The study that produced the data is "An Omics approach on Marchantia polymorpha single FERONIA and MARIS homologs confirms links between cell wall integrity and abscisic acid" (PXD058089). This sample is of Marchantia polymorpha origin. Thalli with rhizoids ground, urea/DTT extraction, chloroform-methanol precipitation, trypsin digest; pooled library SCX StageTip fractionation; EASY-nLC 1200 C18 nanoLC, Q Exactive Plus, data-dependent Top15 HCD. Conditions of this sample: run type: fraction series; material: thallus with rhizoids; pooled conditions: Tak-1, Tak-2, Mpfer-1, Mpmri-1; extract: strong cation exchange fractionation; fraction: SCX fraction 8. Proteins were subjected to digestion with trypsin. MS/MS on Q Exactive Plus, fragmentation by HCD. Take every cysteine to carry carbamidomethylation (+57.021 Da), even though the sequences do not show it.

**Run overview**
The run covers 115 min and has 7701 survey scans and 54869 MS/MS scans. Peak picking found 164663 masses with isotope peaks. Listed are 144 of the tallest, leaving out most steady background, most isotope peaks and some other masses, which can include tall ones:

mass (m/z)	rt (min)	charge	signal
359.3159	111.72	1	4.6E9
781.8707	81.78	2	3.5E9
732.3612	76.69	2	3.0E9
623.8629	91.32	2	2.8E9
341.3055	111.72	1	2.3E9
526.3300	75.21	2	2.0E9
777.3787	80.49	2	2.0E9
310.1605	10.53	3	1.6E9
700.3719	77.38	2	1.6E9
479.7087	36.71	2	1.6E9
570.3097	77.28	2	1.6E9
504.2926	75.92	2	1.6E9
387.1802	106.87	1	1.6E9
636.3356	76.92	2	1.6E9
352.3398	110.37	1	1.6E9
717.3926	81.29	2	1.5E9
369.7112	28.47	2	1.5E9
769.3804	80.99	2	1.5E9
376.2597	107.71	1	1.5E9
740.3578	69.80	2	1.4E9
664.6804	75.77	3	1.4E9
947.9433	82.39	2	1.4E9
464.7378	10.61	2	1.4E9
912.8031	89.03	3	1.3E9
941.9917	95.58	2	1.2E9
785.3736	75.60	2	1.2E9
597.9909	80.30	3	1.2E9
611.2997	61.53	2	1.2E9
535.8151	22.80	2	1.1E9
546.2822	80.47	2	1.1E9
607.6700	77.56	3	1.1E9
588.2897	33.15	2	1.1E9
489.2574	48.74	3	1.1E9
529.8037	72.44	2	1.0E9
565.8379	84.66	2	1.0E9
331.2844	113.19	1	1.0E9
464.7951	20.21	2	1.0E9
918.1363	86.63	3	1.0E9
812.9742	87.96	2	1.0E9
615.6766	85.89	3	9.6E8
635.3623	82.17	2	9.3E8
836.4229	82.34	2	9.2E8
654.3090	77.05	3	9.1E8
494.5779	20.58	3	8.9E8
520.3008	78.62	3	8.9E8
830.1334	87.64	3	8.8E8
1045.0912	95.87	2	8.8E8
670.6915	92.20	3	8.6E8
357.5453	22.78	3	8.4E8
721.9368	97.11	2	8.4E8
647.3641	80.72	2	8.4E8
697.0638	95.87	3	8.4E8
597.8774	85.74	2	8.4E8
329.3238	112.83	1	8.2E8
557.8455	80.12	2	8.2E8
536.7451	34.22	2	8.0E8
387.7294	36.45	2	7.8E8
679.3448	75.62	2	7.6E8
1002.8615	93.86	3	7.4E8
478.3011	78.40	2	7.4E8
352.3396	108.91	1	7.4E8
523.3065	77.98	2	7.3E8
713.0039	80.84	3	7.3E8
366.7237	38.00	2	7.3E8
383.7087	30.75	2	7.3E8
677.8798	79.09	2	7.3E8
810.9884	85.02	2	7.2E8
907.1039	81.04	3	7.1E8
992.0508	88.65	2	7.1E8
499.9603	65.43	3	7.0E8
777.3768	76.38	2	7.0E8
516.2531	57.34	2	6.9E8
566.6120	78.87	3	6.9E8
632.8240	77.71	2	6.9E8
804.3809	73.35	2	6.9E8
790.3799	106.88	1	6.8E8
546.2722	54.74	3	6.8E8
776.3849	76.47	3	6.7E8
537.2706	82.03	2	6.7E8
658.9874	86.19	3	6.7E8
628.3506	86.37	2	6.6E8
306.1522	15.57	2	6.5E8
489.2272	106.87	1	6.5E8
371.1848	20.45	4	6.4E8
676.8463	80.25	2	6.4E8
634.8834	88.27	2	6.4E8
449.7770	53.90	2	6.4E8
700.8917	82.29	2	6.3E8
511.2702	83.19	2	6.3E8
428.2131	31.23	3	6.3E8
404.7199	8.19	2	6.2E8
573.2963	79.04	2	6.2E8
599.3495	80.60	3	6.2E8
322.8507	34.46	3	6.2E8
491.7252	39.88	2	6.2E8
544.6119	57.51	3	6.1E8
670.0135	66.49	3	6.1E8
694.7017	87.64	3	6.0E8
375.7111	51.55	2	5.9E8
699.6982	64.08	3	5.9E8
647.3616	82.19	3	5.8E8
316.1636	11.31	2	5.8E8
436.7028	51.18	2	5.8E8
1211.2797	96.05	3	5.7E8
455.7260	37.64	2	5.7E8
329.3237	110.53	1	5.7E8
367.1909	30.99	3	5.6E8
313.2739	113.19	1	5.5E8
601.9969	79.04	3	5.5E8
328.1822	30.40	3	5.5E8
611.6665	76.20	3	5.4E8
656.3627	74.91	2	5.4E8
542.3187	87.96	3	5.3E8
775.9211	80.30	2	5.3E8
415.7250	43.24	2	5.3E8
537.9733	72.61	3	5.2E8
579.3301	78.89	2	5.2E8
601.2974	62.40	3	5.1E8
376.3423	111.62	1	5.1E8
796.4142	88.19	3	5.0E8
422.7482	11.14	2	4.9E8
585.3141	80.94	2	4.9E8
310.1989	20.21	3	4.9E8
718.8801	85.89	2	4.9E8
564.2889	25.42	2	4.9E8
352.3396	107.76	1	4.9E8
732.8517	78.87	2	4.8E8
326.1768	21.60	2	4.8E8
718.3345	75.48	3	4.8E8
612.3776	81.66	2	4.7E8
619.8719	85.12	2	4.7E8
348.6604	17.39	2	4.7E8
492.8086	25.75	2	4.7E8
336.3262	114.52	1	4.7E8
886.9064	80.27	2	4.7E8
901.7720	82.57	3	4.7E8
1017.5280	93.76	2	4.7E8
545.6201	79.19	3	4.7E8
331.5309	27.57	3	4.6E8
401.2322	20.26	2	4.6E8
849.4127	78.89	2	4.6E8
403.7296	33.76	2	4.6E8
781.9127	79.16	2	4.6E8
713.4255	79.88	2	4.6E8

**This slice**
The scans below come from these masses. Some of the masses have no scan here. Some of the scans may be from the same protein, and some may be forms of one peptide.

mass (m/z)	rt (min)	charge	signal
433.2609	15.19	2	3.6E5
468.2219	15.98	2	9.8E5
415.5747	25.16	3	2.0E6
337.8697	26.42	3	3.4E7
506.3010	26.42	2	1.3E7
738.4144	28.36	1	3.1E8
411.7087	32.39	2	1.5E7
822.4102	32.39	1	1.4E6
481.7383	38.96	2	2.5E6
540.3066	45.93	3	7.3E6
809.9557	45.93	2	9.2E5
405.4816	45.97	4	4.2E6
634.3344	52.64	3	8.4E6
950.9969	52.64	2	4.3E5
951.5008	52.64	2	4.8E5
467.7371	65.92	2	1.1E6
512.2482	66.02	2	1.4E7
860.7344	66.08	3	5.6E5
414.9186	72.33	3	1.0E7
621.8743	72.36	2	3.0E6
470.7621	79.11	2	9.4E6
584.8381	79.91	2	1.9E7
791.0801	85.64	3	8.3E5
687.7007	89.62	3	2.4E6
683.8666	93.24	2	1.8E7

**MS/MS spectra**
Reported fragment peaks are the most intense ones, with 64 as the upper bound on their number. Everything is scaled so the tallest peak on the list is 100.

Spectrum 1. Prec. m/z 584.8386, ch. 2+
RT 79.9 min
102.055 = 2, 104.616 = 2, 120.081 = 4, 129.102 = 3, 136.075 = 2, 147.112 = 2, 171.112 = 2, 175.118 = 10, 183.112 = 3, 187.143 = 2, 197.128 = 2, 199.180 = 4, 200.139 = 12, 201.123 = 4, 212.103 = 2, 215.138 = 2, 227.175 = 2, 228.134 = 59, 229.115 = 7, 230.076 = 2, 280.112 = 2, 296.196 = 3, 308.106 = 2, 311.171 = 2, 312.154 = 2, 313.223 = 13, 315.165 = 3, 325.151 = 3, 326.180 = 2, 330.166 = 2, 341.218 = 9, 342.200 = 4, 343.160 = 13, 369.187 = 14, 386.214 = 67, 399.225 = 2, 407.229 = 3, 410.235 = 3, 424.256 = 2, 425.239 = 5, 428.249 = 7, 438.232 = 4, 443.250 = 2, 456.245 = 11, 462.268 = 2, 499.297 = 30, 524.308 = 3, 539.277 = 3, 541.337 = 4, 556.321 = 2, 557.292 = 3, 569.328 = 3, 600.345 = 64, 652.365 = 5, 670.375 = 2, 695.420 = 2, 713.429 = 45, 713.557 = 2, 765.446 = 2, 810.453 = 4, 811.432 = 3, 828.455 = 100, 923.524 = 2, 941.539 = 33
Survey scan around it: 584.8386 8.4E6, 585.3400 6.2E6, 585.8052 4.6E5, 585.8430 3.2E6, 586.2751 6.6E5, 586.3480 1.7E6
Candidate peptides: {"GGIIDLTIPNR": "99%"}
Source protein: Methyltransferase type 11 domain-containing protein (MARPO_0015s0204, A0A2R6XH35)
Peak annotations: internal GI = 171.112, y1 = 175.118, internal LT-CO = 187.143, internal LT-H2O = 197.128, internal II-CO = 199.180, a3 = 200.139, internal ID-CO = 201.123, internal PN = 212.103, internal LT = 215.138, internal II = 227.175, b3 = 228.134, internal ID = 229.115, internal DLT-H2O = 312.154, a4 = 313.223, internal DLT = 330.166, b4 = 341.218, internal IID = 342.200, y3-NH3 = 369.187, y3 = 386.214, internal GIID = 399.225, a5 = 428.249, b5-H2O = 438.232, internal IDLT = 443.250, b5 = 456.245, y8-H2O(2+) = 462.268, y4 = 499.297, a6 = 541.337, y10(2+) = 556.321, b6 = 569.328, y5 = 600.345, b7-H2O = 652.365, b7 = 670.375, y6-H2O = 695.420, y6 = 713.429, b8-H2O = 765.446, y7-NH3 = 811.432, y7 = 828.455, y8-H2O = 923.524, y8 = 941.539

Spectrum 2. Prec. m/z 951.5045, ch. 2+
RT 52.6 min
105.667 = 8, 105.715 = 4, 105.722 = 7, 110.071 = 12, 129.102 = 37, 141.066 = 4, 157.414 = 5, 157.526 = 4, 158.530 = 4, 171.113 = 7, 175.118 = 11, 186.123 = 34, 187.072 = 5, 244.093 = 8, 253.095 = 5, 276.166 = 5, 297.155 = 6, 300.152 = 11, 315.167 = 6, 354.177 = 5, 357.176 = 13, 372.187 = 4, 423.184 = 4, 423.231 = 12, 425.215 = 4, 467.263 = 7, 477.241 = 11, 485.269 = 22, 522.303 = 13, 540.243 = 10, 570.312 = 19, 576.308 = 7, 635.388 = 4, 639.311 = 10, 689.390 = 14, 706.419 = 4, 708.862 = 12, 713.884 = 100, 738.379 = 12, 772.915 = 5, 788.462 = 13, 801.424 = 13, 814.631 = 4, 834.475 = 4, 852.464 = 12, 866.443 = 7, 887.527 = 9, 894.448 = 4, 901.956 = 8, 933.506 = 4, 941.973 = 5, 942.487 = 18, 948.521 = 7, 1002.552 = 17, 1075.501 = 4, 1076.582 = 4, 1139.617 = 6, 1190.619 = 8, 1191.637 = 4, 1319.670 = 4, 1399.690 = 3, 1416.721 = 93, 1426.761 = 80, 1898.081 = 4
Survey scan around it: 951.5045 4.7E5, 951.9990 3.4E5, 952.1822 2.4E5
Candidate peptides: {"LGEGKPENQNQAIVFTR picked at isotope +1": "90%"}
Source protein: 1,3-beta-glucan synthase (Mp_4g17120, A0AAF6BAR3)
Peak annotations: b2 = 171.113, y1 = 175.118, internal GEG = 244.093, y2 = 276.166, internal EGK-H2O = 297.155, b3 = 300.152, internal EGK = 315.167, b4 = 357.176, internal GEGK = 372.187, y3 = 423.231, b5-H2O = 467.263, b9(2+) = 477.241, b5 = 485.269, y4 = 522.303, y5 = 635.388, y6-NH3 = 689.390, y6 = 706.419, y12(2+) = 708.862, y13(2+) = 772.915, y14(2+) = 801.424, y7 = 834.475, y16(2+) = 894.448, parent-NH3(2+) = 942.487, y8 = 948.521, y9 = 1076.582, y10 = 1190.619, y11 = 1319.670, y12-NH3 = 1399.690, y12 = 1416.721

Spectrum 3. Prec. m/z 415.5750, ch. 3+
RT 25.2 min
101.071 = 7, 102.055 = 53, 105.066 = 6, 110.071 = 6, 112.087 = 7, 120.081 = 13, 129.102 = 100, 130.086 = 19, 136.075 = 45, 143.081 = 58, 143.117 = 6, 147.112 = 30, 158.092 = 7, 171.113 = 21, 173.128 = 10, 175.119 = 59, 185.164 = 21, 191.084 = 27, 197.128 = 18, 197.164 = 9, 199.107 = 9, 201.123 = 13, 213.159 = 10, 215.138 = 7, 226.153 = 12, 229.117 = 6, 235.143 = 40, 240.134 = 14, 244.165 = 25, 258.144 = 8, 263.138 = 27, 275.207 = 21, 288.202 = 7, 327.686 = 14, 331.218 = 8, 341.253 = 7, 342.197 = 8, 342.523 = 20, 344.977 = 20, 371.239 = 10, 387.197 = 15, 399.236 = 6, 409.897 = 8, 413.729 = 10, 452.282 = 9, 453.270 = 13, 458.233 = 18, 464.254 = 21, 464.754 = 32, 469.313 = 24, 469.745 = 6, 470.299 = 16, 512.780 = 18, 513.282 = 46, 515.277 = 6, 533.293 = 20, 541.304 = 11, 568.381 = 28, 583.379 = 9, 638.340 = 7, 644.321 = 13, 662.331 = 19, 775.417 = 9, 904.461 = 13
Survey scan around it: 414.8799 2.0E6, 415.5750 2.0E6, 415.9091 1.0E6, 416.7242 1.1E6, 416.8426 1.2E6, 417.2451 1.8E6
Candidate peptides: {"KLVELEEEKK": "99%"}
Source protein: Kinesin motor domain-containing protein (Mp_1g03990, A0AAF6ALA3)
Peak annotations: E immonium = 102.055, y1-H2O = 129.102, y1-NH3 = 130.086, y1 = 147.112, y4-H2O(2+) = 258.144, y2 = 275.207, b3 = 341.253, parent-NH3(3+) = 409.897, b4-H2O = 452.282, b4-NH3 = 453.270, b4 = 470.299, y4-H2O = 515.277, y4 = 533.293, b5 = 583.379, y5-H2O = 644.321, y5 = 662.331, y6 = 775.417, y7 = 904.461

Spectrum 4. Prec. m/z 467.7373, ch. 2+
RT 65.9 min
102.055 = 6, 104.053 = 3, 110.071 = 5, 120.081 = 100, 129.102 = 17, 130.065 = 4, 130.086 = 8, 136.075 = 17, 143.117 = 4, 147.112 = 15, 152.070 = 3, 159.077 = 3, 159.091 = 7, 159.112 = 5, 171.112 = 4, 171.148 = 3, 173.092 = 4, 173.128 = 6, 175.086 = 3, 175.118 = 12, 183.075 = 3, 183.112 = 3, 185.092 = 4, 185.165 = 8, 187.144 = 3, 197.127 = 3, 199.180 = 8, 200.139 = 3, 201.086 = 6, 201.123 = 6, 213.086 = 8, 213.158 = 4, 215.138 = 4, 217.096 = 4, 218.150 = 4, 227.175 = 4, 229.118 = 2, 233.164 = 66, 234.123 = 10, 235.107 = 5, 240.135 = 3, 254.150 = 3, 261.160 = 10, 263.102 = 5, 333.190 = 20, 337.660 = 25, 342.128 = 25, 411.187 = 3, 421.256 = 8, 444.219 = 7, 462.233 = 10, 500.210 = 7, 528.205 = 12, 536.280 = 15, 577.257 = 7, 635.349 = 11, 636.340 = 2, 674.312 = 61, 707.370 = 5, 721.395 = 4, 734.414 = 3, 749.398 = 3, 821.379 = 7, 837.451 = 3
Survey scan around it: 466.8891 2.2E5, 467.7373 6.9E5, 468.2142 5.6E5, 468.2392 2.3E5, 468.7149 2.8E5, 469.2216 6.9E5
Candidate peptides: {"IFPDEWK": "99%"}
Source protein: 1,3-beta-glucan synthase (Mp_4g17120, A0AAF6BAR3)
Peak annotations: E immonium = 102.055, F immonium = 120.081, y1-H2O = 129.102, y1-NH3 = 130.086, y1 = 147.112, W immonium = 159.091, internal PD-CO = 185.092, internal PD = 213.086, a2 = 233.164, b2 = 261.160, y2 = 333.190, y5(2+) = 337.660, internal PDE = 342.128, y3-H2O = 444.219, y3 = 462.233, internal PDEW = 528.205, y4 = 577.257, y5 = 674.312, y6 = 821.379

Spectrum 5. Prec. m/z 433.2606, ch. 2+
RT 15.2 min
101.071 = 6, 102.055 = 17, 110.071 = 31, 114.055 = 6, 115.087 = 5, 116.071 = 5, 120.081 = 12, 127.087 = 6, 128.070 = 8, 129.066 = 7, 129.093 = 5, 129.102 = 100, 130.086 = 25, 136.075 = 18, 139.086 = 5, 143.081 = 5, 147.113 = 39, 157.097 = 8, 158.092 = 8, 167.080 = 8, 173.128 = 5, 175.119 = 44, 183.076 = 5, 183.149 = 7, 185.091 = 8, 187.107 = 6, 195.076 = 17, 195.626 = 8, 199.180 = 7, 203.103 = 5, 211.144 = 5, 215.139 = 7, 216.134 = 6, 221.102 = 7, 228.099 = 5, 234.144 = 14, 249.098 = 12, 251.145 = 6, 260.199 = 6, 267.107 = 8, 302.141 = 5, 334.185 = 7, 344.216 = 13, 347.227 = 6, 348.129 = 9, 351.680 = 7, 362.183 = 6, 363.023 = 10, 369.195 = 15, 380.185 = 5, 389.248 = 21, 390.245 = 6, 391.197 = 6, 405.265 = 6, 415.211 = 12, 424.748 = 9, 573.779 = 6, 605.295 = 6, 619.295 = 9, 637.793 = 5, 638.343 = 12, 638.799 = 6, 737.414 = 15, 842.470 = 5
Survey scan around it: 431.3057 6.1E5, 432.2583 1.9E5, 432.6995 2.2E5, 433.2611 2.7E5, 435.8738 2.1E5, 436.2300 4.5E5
Candidate peptides: {"KVYQISK": "98%"}
Source protein: 1,3-beta-glucan synthase (Mp_4g17120, A0AAF6BAR3)
Peak annotations: Q immonium = 101.071, y1-H2O = 129.102, y1-NH3 = 130.086, Y immonium = 136.075, y1 = 147.113, b2-NH3 = 211.144, y2-H2O = 216.134, y2 = 234.144, b4-H2O(2+) = 251.145, y3 = 347.227, internal VYQ = 391.197, parent-NH3(2+) = 424.748, y5 = 638.343, y6 = 737.414

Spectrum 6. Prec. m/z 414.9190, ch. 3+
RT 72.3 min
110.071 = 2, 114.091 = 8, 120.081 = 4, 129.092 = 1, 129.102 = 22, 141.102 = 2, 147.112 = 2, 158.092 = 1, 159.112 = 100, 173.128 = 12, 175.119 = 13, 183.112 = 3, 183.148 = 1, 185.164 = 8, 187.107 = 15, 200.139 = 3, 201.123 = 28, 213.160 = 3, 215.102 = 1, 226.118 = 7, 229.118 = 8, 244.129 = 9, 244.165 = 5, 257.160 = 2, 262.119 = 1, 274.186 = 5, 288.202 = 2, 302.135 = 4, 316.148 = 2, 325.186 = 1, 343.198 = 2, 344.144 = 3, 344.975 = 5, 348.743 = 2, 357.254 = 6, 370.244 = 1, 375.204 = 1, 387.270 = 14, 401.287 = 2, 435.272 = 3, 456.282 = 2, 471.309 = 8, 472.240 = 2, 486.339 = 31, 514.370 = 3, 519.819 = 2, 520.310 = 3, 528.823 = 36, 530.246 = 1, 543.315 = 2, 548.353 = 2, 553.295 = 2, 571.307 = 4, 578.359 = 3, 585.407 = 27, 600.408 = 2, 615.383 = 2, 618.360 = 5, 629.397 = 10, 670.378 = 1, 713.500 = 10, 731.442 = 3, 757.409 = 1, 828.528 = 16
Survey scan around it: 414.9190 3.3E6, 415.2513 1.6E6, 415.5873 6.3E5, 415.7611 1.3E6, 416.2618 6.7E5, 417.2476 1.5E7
Candidate peptides: {"SVDLDKVVLVR": "99%"}
Source protein: Methyltransferase type 11 domain-containing protein (MARPO_0015s0204, A0A2R6XH35)
Peak annotations: y1-NH3 = 158.092, a2 = 159.112, y1 = 175.119, internal VL-CO = 185.164, b2 = 187.107, internal DL-CO = 201.123, internal VL = 213.160, internal VD = 215.102, internal DL = 229.118, internal DK = 244.129, y2-NH3 = 257.160, y2 = 274.186, b3 = 302.135, internal DKV = 343.198, internal DLD = 344.144, y6-NH3(2+) = 348.743, y6(2+) = 357.254, y3-NH3 = 370.244, y3 = 387.270, internal LDKV = 456.282, y8(2+) = 471.309, internal DLDK = 472.240, y4 = 486.339, y9-H2O(2+) = 519.819, y9-NH3(2+) = 520.310, y9(2+) = 528.823, b5 = 530.246, y10(2+) = 578.359, y5 = 585.407, y6 = 713.500, b7 = 757.409, y7 = 828.528

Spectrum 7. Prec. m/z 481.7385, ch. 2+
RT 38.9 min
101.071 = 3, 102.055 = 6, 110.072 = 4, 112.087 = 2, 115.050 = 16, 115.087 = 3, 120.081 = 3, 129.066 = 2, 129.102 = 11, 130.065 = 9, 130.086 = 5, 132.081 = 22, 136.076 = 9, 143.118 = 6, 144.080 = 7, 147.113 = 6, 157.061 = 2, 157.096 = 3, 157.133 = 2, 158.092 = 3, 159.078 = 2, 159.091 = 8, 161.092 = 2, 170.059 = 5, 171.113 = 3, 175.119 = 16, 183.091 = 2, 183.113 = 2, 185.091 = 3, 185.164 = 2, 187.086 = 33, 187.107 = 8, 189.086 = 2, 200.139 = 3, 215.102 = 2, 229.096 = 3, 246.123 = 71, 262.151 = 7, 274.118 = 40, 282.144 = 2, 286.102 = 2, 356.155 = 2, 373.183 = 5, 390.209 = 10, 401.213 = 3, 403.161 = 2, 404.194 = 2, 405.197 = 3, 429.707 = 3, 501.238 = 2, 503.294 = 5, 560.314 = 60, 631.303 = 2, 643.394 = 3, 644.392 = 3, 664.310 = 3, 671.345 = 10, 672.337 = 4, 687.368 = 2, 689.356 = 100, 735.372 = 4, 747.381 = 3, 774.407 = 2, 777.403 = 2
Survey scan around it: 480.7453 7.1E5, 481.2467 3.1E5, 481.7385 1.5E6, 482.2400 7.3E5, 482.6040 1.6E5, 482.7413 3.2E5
Candidate peptides: {"SWEGIQSR": "99%"}
Source protein: starch synthase (AXG93_1593s1660, A0A176WM40)
Peak annotations: Q immonium = 101.071, E immonium = 102.055, R-NH3 immonium = 112.087, internal GI-CO = 143.118, y1-NH3 = 158.092, W immonium = 159.091, internal GI = 171.113, y1 = 175.119, a2 = 246.123, y2 = 262.151, b2 = 274.118, y3-NH3 = 373.183, y3 = 390.209, b3 = 403.161, y7-NH3(2+) = 429.707, y4 = 503.294, y5 = 560.314, y6-H2O = 671.345, y6-NH3 = 672.337, y6 = 689.356

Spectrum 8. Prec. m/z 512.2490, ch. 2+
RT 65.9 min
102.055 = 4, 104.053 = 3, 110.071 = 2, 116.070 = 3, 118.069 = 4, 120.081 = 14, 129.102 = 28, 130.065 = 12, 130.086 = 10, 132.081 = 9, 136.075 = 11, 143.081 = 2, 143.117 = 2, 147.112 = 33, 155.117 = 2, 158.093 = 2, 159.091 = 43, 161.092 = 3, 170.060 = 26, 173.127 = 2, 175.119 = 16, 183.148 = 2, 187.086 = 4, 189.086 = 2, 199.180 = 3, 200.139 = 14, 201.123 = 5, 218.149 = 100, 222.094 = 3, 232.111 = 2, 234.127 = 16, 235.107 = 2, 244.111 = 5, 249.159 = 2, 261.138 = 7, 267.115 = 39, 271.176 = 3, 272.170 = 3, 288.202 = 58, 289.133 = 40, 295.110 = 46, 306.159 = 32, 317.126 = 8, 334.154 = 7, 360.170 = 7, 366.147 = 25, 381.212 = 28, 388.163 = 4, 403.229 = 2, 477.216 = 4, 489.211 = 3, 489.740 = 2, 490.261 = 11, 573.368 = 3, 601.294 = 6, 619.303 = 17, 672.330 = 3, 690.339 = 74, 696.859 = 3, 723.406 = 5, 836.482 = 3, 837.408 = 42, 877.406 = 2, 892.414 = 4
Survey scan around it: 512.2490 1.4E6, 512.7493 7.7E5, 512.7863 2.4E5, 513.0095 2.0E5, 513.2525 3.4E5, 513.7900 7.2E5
Candidate peptides: {"WFAESDLR": "99%"}
Source protein: Methyltransferase type 11 domain-containing protein (MARPO_0015s0204, A0A2R6XH35)
Peak annotations: E immonium = 102.055, F immonium = 120.081, y1-NH3 = 158.093, W immonium = 159.091, y1 = 175.119, y2-NH3 = 271.176, y2 = 288.202, a2 = 306.159, b2 = 334.154, y3 = 403.229, y4 = 490.261, y5-H2O = 601.294, y5 = 619.303, y6-H2O = 672.330, y6 = 690.339, y7 = 837.408

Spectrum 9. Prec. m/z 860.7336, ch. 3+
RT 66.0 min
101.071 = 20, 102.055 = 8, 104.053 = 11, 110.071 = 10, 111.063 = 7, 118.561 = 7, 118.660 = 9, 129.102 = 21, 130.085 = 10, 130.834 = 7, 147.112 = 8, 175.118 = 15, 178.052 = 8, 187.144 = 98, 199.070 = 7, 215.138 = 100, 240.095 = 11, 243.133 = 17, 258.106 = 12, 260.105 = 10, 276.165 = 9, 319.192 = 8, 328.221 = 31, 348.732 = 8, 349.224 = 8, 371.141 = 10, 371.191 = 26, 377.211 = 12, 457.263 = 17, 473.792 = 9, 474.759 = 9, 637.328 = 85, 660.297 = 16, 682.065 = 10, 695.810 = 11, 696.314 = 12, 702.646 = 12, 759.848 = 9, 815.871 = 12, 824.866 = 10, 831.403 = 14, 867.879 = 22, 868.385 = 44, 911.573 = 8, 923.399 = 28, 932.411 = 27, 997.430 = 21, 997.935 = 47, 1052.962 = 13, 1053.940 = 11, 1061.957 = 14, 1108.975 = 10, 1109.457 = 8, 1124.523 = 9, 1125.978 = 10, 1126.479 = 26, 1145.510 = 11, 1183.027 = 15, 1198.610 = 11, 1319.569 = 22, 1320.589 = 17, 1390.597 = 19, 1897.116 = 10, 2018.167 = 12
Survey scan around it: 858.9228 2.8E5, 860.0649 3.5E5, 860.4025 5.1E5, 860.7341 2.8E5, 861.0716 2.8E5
Candidate peptides: {"TLLEQMQ(+0.98)SEQASSANEGHPYTTR picked at isotope +1": "45%", "TLLEQMQSEQASSANEGHPYTTR picked at isotope +2": "30%", "TLLEQ(+0.98)MQSEQASSANEGHPYTTR picked at isotope +1": "10%", "TLLEQMQSEQ(+0.98)ASSANEGHPYTTR picked at isotope +1": "5%"}
The extra dalton could be deamidation or an isotope peak.
Source protein: Kinesin motor domain-containing protein (Mp_1g03990, A0AAF6ALA3)
Peak annotations, taking the likeliest candidate: Q immonium = 101.071, E immonium = 102.055, M immonium = 104.053, H immonium = 110.071, y1 = 175.118, a2 = 187.144, b2 = 215.138, internal EQ-H2O = 240.095, internal LE = 243.133, internal EQ = 258.106, internal QM = 260.105, y2 = 276.165, b3 = 328.221, internal LEQ = 371.191, y3 = 377.211, b4 = 457.263, y5 = 637.328, y12(2+) = 660.297, y13(2+) = 695.810, y13(2+) iso1 = 696.314, y14(2+) = 759.848, y15-NH3(2+) = 815.871, y7 = 831.403, y16(2+) = 867.879, y16(2+) iso1 = 868.385, y17-H2O(2+) = 923.399, y17(2+) = 932.411, y18(2+) = 997.935, y19-H2O(2+) = 1052.962, y19(2+) = 1061.957, y20(2+) = 1126.479, y21(2+) = 1183.027

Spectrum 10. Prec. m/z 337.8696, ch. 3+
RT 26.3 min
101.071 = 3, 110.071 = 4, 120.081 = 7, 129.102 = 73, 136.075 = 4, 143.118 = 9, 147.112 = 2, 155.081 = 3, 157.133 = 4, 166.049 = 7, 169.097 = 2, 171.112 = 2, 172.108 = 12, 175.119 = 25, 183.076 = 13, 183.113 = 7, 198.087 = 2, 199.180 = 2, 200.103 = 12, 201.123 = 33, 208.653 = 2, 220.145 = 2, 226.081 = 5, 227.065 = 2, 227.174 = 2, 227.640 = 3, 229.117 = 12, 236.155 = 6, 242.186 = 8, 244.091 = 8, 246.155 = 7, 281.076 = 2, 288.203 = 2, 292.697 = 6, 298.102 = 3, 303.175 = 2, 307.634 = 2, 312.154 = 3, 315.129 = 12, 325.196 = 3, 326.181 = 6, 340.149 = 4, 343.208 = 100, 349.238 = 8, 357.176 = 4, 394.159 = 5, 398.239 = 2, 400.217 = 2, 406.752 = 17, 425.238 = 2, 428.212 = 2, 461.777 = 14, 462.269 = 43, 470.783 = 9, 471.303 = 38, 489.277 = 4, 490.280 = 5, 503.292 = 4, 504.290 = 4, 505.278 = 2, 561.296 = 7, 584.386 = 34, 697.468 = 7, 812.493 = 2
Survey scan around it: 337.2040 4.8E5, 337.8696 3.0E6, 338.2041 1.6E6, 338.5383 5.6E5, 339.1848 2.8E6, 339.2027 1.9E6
Candidate peptides: {"AQDILKPAR": "99%"}
Source protein: Methyltransferase type 11 domain-containing protein (MARPO_0015s0204, A0A2R6XH35)
Peak annotations: Q immonium = 101.071, internal PA = 169.097, y3(2+) = 172.108, y1 = 175.119, b2-NH3 = 183.076, internal IL-CO = 199.180, b2 = 200.103, internal DI-CO = 201.123, internal IL = 227.174, y4-NH3(2+) = 227.640, internal DI = 229.117, y4(2+) = 236.155, internal LK = 242.186, internal QD = 244.091, y2 = 246.155, y5(2+) = 292.697, b3-NH3 = 298.102, b3 = 315.129, y3-H2O = 325.196, y3-NH3 = 326.181, y3 = 343.208, y6(2+) = 349.238, internal QDI = 357.176, y7-NH3(2+) = 398.239, a4 = 400.217, y7(2+) = 406.752, b4 = 428.212, y8-H2O(2+) = 461.777, y8-NH3(2+) = 462.269, y8(2+) = 470.783, y4 = 471.303, y5 = 584.386, y6 = 697.468, y7 = 812.493

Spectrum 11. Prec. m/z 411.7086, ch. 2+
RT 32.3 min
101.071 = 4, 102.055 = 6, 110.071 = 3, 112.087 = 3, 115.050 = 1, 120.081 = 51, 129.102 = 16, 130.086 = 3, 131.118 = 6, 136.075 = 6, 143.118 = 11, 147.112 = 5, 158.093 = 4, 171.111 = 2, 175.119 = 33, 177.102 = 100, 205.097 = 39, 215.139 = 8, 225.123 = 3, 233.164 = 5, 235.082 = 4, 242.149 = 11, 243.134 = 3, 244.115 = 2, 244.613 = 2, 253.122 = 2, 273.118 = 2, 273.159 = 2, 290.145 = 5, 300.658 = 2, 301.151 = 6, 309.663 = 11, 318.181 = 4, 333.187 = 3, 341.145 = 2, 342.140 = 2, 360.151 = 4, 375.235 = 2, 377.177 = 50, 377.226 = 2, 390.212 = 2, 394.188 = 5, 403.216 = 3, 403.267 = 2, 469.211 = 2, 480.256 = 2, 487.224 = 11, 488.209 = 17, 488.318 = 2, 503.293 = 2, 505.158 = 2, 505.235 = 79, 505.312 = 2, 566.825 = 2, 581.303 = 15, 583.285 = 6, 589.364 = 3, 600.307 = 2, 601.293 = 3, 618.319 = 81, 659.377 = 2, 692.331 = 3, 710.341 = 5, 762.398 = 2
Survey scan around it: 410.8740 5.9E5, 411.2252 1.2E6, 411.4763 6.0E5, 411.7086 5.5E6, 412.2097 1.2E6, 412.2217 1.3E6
Candidate peptides: {"GFLQSDR": "99%"}
Source protein: Methyltransferase type 11 domain-containing protein (MARPO_0015s0204, A0A2R6XH35)
Peak annotations: Q immonium = 101.071, R-NH3 immonium = 112.087, F immonium = 120.081, y1-NH3 = 158.093, y1 = 175.119, a2 = 177.102, b2 = 205.097, internal LQ = 242.149, y4-H2O(2+) = 244.115, y4(2+) = 253.122, y2-NH3 = 273.118, y2 = 290.145, y5-H2O(2+) = 300.658, y5-NH3(2+) = 301.151, y5(2+) = 309.663, b3 = 318.181, y3-NH3 = 360.151, y3 = 377.177, y4-H2O = 487.224, y4-NH3 = 488.209, y4 = 505.235, y5-H2O = 600.307, y5-NH3 = 601.293, y5 = 618.319

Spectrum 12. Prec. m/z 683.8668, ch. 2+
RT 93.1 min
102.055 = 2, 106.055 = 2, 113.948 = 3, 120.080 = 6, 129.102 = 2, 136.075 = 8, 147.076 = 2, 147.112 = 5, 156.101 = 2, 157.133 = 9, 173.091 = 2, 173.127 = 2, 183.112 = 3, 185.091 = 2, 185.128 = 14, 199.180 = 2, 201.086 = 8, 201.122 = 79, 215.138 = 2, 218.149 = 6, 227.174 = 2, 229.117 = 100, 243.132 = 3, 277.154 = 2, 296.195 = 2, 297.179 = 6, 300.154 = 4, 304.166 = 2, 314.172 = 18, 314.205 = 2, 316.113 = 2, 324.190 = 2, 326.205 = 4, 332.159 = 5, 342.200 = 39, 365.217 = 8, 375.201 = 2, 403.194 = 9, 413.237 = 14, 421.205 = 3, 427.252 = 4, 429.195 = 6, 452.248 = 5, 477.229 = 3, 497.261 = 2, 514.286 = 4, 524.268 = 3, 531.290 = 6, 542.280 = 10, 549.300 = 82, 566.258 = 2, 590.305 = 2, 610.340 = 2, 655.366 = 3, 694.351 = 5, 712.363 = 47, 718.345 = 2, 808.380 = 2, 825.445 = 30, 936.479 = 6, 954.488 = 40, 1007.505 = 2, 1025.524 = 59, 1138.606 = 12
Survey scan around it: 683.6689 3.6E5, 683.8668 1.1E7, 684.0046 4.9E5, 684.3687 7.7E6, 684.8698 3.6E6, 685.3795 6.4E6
Candidate peptides: {"DLLAELYPSFAK": "99%"}
Source protein: Photosystem I P700 chlorophyll a apoprotein A1 (psaA, P06406)
Peak annotations: E immonium = 102.055, F immonium = 120.080, y1-H2O = 129.102, Y immonium = 136.075, y1 = 147.112, internal LA-CO = 157.133, internal AE-CO = 173.091, internal PS = 185.091, internal LA = 185.128, internal LL-CO = 199.180, internal AE = 201.086, a2 = 201.122, internal EL-CO = 215.138, y2 = 218.149, internal LL = 227.174, b2 = 229.117, internal EL = 243.132, internal LY = 277.154, internal LAE = 314.172, a3 = 314.205, b3-H2O = 324.190, internal PSF = 332.159, b3 = 342.200, y3 = 365.217, internal PSFA = 403.194, b4 = 413.237, internal LLAE = 427.252, y4 = 452.248, internal AELY = 477.229, a5 = 514.286, b5-H2O = 524.268, y5-H2O = 531.290, b5 = 542.280, y5 = 549.300, b6 = 655.366, y6-H2O = 694.351, y6 = 712.363, y7 = 825.445, y8-H2O = 936.479, y8 = 954.488, y9-H2O = 1007.505, y9 = 1025.524, y10 = 1138.606

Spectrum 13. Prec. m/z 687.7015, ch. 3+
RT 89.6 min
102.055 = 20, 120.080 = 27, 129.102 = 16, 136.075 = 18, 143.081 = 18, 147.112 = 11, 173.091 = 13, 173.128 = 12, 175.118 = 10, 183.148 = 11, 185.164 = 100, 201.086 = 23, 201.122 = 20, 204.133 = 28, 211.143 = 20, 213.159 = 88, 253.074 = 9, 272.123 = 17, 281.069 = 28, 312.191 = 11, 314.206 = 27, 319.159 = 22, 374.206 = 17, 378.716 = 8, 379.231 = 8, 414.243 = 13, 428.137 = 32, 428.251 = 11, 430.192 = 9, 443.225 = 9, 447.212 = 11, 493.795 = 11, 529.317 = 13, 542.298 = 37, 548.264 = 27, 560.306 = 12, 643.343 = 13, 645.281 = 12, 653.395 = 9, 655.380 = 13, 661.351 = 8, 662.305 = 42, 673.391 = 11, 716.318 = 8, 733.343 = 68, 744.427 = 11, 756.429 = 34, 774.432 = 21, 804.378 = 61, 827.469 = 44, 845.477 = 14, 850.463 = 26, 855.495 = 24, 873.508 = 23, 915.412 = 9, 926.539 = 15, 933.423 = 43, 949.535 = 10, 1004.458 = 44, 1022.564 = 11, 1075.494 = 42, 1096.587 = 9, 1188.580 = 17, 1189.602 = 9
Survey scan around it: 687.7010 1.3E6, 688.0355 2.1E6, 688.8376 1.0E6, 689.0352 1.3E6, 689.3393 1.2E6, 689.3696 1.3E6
Candidate peptides: {"IVTPLYSVIAAEAANTQDGK": "99%"}
Source protein: 1,3-beta-glucan synthase (Mp_4g17120, A0AAF6BAR3)
Peak annotations: E immonium = 102.055, y1-H2O = 129.102, Y immonium = 136.075, internal AA = 143.081, y1 = 147.112, internal AE-CO = 173.091, internal VT-CO = 173.128, internal PL-CO = 183.148, a2 = 185.164, internal AE = 201.086, internal VT = 201.122, y2 = 204.133, internal PL = 211.143, b2 = 213.159, internal AAE = 272.123, internal TPL = 312.191, b3 = 314.206, y3 = 319.159, internal PLY = 374.206, y4-NH3 = 430.192, y4 = 447.212, y5 = 548.264, internal PLYSV = 560.306, y6-NH3 = 645.281, y6 = 662.305, internal PLYSVI = 673.391, y7-NH3 = 716.318, y7 = 733.343, b7-H2O = 756.429, b7 = 774.432, y8 = 804.378, b8-H2O = 855.495, b8 = 873.508, y9-H2O = 915.412, y9 = 933.423, y10 = 1004.458, y11 = 1075.494, y12 = 1188.580
Probably co-isolated: LLGGLQAPASNLVATLQAPAR (3+, m/z 687.73): y1 = 175.118, y4 = 414.243, y5 = 542.298, b7 = 653.395, y6 = 655.380, y8 = 827.469, y9 = 926.539

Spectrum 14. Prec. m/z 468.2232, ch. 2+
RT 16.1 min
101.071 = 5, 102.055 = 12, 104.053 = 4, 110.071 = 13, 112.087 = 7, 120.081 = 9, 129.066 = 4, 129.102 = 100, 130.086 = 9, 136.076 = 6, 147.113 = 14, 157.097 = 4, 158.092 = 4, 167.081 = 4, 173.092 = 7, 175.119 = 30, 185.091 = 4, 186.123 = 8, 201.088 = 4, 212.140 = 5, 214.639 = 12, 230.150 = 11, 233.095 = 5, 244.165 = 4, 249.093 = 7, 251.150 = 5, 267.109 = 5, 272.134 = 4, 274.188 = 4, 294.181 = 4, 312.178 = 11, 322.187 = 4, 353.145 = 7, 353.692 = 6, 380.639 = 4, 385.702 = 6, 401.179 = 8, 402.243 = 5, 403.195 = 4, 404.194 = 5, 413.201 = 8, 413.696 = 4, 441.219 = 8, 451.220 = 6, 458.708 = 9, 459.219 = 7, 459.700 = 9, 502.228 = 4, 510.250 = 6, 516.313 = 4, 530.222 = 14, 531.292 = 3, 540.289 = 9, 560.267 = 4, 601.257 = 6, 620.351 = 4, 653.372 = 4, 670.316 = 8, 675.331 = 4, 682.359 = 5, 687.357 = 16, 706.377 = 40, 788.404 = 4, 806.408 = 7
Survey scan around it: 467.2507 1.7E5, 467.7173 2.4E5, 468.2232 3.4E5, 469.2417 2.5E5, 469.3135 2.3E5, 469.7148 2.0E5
Candidate peptides: {"M(+15.99)TFVEHR": "95%"}
Source protein: 1,3-beta-glucan synthase (Mp_4g17120, A0AAF6BAR3)
Peak annotations: E immonium = 102.055, M immonium = 104.053, H immonium = 110.071, R-NH3 immonium = 112.087, F immonium = 120.081, y1-NH3 = 158.092, y1 = 175.119, b2-CH4SO = 185.091, b2 = 249.093, y2 = 312.178, y6-H2O(2+) = 385.702, y3 = 441.219, parent-H2O(2+) = 459.219, y4 = 540.289, y5 = 687.357, y6 = 788.404

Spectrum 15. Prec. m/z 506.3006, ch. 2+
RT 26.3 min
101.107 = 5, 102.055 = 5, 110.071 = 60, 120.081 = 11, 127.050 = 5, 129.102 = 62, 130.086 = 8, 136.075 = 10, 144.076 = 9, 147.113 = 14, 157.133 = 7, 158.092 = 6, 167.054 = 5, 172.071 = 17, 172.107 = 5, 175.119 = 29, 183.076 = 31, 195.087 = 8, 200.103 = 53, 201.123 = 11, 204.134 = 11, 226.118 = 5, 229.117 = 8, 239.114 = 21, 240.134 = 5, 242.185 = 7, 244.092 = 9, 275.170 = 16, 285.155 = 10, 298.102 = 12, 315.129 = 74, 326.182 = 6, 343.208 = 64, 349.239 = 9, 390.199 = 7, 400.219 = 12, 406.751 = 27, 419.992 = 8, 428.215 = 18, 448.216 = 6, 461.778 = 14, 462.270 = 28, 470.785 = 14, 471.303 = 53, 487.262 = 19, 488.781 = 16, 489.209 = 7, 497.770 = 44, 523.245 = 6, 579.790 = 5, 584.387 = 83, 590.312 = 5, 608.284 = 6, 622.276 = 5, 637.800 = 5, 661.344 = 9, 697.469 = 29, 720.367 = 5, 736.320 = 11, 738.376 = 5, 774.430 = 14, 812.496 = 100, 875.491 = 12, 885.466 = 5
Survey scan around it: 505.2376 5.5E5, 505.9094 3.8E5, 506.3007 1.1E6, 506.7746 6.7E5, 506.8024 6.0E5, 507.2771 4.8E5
Same neutral mass as scan 10, at another charge and at about the same time. Recurring here: scan 10's y3, y4, y5, y6, y6(2+), y7, y7(2+) and y8(2+).
Candidate peptides: {"AQDILKPAR": "99%"}
Source protein: Methyltransferase type 11 domain-containing protein (MARPO_0015s0204, A0A2R6XH35)
Peak annotations: K immonium = 101.107, y1-NH3 = 158.092, a2 = 172.107, y1 = 175.119, b2-NH3 = 183.076, b2 = 200.103, internal DI-CO = 201.123, internal DI = 229.117, internal LK = 242.185, internal QD = 244.092, b3-NH3 = 298.102, b3 = 315.129, y3-NH3 = 326.182, y3 = 343.208, y6(2+) = 349.239, a4 = 400.219, y7(2+) = 406.751, b4 = 428.215, y8-H2O(2+) = 461.778, y8-NH3(2+) = 462.270, y8(2+) = 470.785, y4 = 471.303, y5 = 584.387, y6 = 697.469, y7 = 812.496

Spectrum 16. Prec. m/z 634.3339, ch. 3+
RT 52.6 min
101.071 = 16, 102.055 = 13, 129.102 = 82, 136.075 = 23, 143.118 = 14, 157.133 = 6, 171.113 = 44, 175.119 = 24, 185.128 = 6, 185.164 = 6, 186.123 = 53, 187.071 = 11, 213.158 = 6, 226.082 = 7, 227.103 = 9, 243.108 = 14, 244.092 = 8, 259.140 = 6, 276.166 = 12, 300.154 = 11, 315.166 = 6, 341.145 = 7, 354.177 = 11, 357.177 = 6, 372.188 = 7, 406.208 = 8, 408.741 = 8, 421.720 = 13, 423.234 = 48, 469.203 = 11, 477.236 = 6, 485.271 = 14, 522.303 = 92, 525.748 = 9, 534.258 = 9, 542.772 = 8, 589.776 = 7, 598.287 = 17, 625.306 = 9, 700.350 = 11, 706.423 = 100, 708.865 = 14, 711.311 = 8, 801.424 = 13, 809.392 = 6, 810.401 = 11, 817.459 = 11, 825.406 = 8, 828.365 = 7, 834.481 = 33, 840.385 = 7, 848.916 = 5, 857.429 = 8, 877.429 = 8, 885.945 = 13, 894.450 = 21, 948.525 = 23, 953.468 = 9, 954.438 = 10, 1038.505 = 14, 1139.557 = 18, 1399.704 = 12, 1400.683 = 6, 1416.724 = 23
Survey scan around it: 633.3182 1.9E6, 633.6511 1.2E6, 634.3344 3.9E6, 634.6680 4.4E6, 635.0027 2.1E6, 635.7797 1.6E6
Candidate peptides: {"LGEGKPENQNQAIVFTR": "99%"}
Source protein: 1,3-beta-glucan synthase (Mp_4g17120, A0AAF6BAR3)
Peak annotations: Q immonium = 101.071, E immonium = 102.055, a2 = 143.118, internal AI-CO = 157.133, b2 = 171.113, y1 = 175.119, internal AI = 185.128, internal IV-CO = 185.164, internal GK = 186.123, internal GE = 187.071, internal IV = 213.158, internal EN-H2O = 226.082, internal PE = 227.103, internal NQ = 243.108, internal EN = 244.092, y2-NH3 = 259.140, y2 = 276.166, b3 = 300.154, internal EGK = 315.166, internal PEN = 341.145, b4 = 357.177, internal GEGK = 372.188, y3-NH3 = 406.208, y7-H2O(2+) = 408.741, y3 = 423.234, internal PENQ = 469.203, b9(2+) = 477.236, b5 = 485.271, y4 = 522.303, b10-NH3(2+) = 525.748, b10(2+) = 534.258, b11-NH3(2+) = 589.776, b11(2+) = 598.287, y12-NH3(2+) = 700.350, y6 = 706.423, y12(2+) = 708.865, y14(2+) = 801.424, y7-NH3 = 817.459, b8 = 825.406, y7 = 834.481, y15-NH3(2+) = 857.429, y16-NH3(2+) = 885.945, y16(2+) = 894.450, y8 = 948.525, b9 = 953.468, y12-NH3 = 1399.704, y12 = 1416.724

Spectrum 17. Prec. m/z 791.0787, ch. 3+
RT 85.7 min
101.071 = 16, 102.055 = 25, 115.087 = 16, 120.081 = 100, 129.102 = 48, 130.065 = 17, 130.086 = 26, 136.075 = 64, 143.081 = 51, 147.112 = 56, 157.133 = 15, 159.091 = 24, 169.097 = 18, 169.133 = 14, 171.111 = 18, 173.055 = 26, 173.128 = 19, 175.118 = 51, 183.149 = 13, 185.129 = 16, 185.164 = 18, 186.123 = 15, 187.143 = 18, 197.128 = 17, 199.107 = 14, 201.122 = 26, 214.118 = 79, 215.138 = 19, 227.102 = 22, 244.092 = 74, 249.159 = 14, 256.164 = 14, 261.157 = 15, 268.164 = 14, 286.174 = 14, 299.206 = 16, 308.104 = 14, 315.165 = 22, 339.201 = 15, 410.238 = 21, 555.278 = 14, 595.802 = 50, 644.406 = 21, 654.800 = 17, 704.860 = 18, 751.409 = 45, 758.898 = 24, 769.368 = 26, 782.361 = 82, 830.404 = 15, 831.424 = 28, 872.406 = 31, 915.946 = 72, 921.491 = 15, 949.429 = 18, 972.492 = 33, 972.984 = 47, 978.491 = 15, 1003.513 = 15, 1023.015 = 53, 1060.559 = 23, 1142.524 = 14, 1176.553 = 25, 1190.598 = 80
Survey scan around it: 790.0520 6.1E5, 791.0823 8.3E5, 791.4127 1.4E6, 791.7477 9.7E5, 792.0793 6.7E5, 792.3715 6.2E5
Candidate peptides: {"AAALTLSYYDELPRLPESAYK": "90%"}
Source protein: 1,3-beta-glucan synthase (Mp_4g17120, A0AAF6BAR3)
Peak annotations: E immonium = 102.055, a2 = 115.087, y1-H2O = 129.102, y1-NH3 = 130.086, Y immonium = 136.075, b2 = 143.081, y1 = 147.112, a3 = 186.123, b3 = 214.118, internal AAL = 256.164, internal ALT-H2O = 268.164, internal ALT = 286.174, b5-H2O = 410.238, y15(2+) = 915.946, y16(2+) = 972.492, y17(2+) = 1023.015

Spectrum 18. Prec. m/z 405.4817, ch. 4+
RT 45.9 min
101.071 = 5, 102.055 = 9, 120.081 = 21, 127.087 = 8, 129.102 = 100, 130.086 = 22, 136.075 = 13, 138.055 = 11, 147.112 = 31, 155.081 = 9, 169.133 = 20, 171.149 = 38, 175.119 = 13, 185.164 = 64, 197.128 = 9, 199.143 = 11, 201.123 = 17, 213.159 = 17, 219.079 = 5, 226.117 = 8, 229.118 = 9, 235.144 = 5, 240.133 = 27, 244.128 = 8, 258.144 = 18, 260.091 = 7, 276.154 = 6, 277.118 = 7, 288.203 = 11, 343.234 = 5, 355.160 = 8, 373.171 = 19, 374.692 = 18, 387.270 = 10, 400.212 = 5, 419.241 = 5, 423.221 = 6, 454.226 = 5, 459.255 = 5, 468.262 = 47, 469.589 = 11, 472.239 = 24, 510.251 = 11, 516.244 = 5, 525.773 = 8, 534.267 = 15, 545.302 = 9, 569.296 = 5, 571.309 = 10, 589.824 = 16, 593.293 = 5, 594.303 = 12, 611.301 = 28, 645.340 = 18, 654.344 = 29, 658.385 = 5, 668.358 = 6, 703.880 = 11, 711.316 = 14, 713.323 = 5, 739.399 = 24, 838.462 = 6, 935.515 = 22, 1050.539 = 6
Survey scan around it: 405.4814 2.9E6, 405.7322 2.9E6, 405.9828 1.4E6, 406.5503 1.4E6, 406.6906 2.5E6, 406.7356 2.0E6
Candidate peptides: {"IVVEKDPVKTSFEK": "99%"}
Source protein: Photosystem I P700 chlorophyll a apoprotein A1 (psaA, P06406)
Peak annotations: E immonium = 102.055, F immonium = 120.081, y1-H2O = 129.102, y1-NH3 = 130.086, y1 = 147.112, internal PV-CO = 169.133, internal VV-CO = 171.149, a2 = 185.164, internal PV = 197.128, internal VV = 199.143, internal VE-CO = 201.123, b2 = 213.159, internal VE = 229.118, internal KD = 244.128, y2-H2O = 258.144, y2 = 276.154, internal FE = 277.118, internal EKD-H2O = 355.160, internal EKD = 373.171, y3 = 423.221, y8-H2O(2+) = 459.255, y8(2+) = 468.262, y12(3+) = 469.589, internal VEKD = 472.239, y4 = 510.251, y9(2+) = 525.773, y10(2+) = 589.824, y5-H2O = 593.293, y5 = 611.301, y11-H2O(2+) = 645.340, y11(2+) = 654.344, y12(2+) = 703.880, y6 = 739.399, y7 = 838.462, y8 = 935.515, y9 = 1050.539

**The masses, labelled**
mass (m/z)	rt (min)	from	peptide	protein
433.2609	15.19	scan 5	KVYQISK	1,3-beta-glucan synthase (A0AAF6BAR3)
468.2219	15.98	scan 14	M(+15.99)TFVEHR	1,3-beta-glucan synthase (A0AAF6BAR3)
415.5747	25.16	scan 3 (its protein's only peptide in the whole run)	KLVELEEEKK	Kinesin motor domain-containing protein (A0AAF6ALA3) (rests on one peptide)
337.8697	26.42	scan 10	AQDILKPAR	Methyltransferase type 11 domain-containing protein (A0A2R6XH35)
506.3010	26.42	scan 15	AQDILKPAR	Methyltransferase type 11 domain-containing protein (A0A2R6XH35)
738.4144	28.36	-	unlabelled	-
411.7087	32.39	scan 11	GFLQSDR	Methyltransferase type 11 domain-containing protein (A0A2R6XH35)
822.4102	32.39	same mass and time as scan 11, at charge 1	GFLQSDR	Methyltransferase type 11 domain-containing protein (A0A2R6XH35)
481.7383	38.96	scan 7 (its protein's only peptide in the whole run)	SWEGIQSR	starch synthase (A0A176WM40) (rests on one peptide)
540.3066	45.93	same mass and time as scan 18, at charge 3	IVVEKDPVKTSFEK	psaA
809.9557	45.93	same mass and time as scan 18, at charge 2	IVVEKDPVKTSFEK	psaA
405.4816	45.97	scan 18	IVVEKDPVKTSFEK	psaA
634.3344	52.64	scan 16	LGEGKPENQNQAIVFTR	1,3-beta-glucan synthase (A0AAF6BAR3)
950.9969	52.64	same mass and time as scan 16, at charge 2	LGEGKPENQNQAIVFTR	1,3-beta-glucan synthase (A0AAF6BAR3)
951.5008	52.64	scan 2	LGEGKPENQNQAIVFTR picked at isotope +1	1,3-beta-glucan synthase (A0AAF6BAR3)
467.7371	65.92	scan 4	IFPDEWK	1,3-beta-glucan synthase (A0AAF6BAR3)
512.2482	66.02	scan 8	WFAESDLR	Methyltransferase type 11 domain-containing protein (A0A2R6XH35)
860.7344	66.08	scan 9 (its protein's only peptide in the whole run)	TLLEQMQ(+0.98)SEQASSANEGHPYTTR picked at isotope +1 (uncertain)	Kinesin motor domain-containing protein (A0AAF6ALA3) (rests on one peptide)
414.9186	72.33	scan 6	SVDLDKVVLVR	Methyltransferase type 11 domain-containing protein (A0A2R6XH35)
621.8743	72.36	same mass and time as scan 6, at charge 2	SVDLDKVVLVR	Methyltransferase type 11 domain-containing protein (A0A2R6XH35)
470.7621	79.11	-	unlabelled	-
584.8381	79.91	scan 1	GGIIDLTIPNR	Methyltransferase type 11 domain-containing protein (A0A2R6XH35)
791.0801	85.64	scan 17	AAALTLSYYDELPRLPESAYK	1,3-beta-glucan synthase (A0AAF6BAR3)
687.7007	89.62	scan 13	IVTPLYSVIAAEAANTQDGK	1,3-beta-glucan synthase (A0AAF6BAR3)
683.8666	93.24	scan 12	DLLAELYPSFAK	psaA

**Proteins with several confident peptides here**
- Scans 1, 6, 8, 10, 11 and 15: 5 peptides of Methyltransferase type 11 domain-containing protein (MARPO_0015s0204, A0A2R6XH35). These scans cover residues 117-127, 170-178, 220-237 and 315-322 of its 350 residues.
- Scans 2, 4, 5, 13, 14, 16 and 17: 6 peptides of 1,3-beta-glucan synthase (Mp_4g17120, A0AAF6BAR3). These scans cover residues 173-179, 244-264, 416-435, 498-504, 1120-1126 and 1303-1319 of its 1930 residues.
- Scans 3 and 9: 2 peptides of Kinesin motor domain-containing protein (Mp_1g03990, A0AAF6ALA3). These scans cover residues 629-638 and 1030-1052 of its 1421 residues.
- Scans 12 and 18: 2 peptides of Photosystem I P700 chlorophyll a apoprotein A1 (psaA, P06406). These scans cover residues 12-25 and 245-256 of its 750 residues.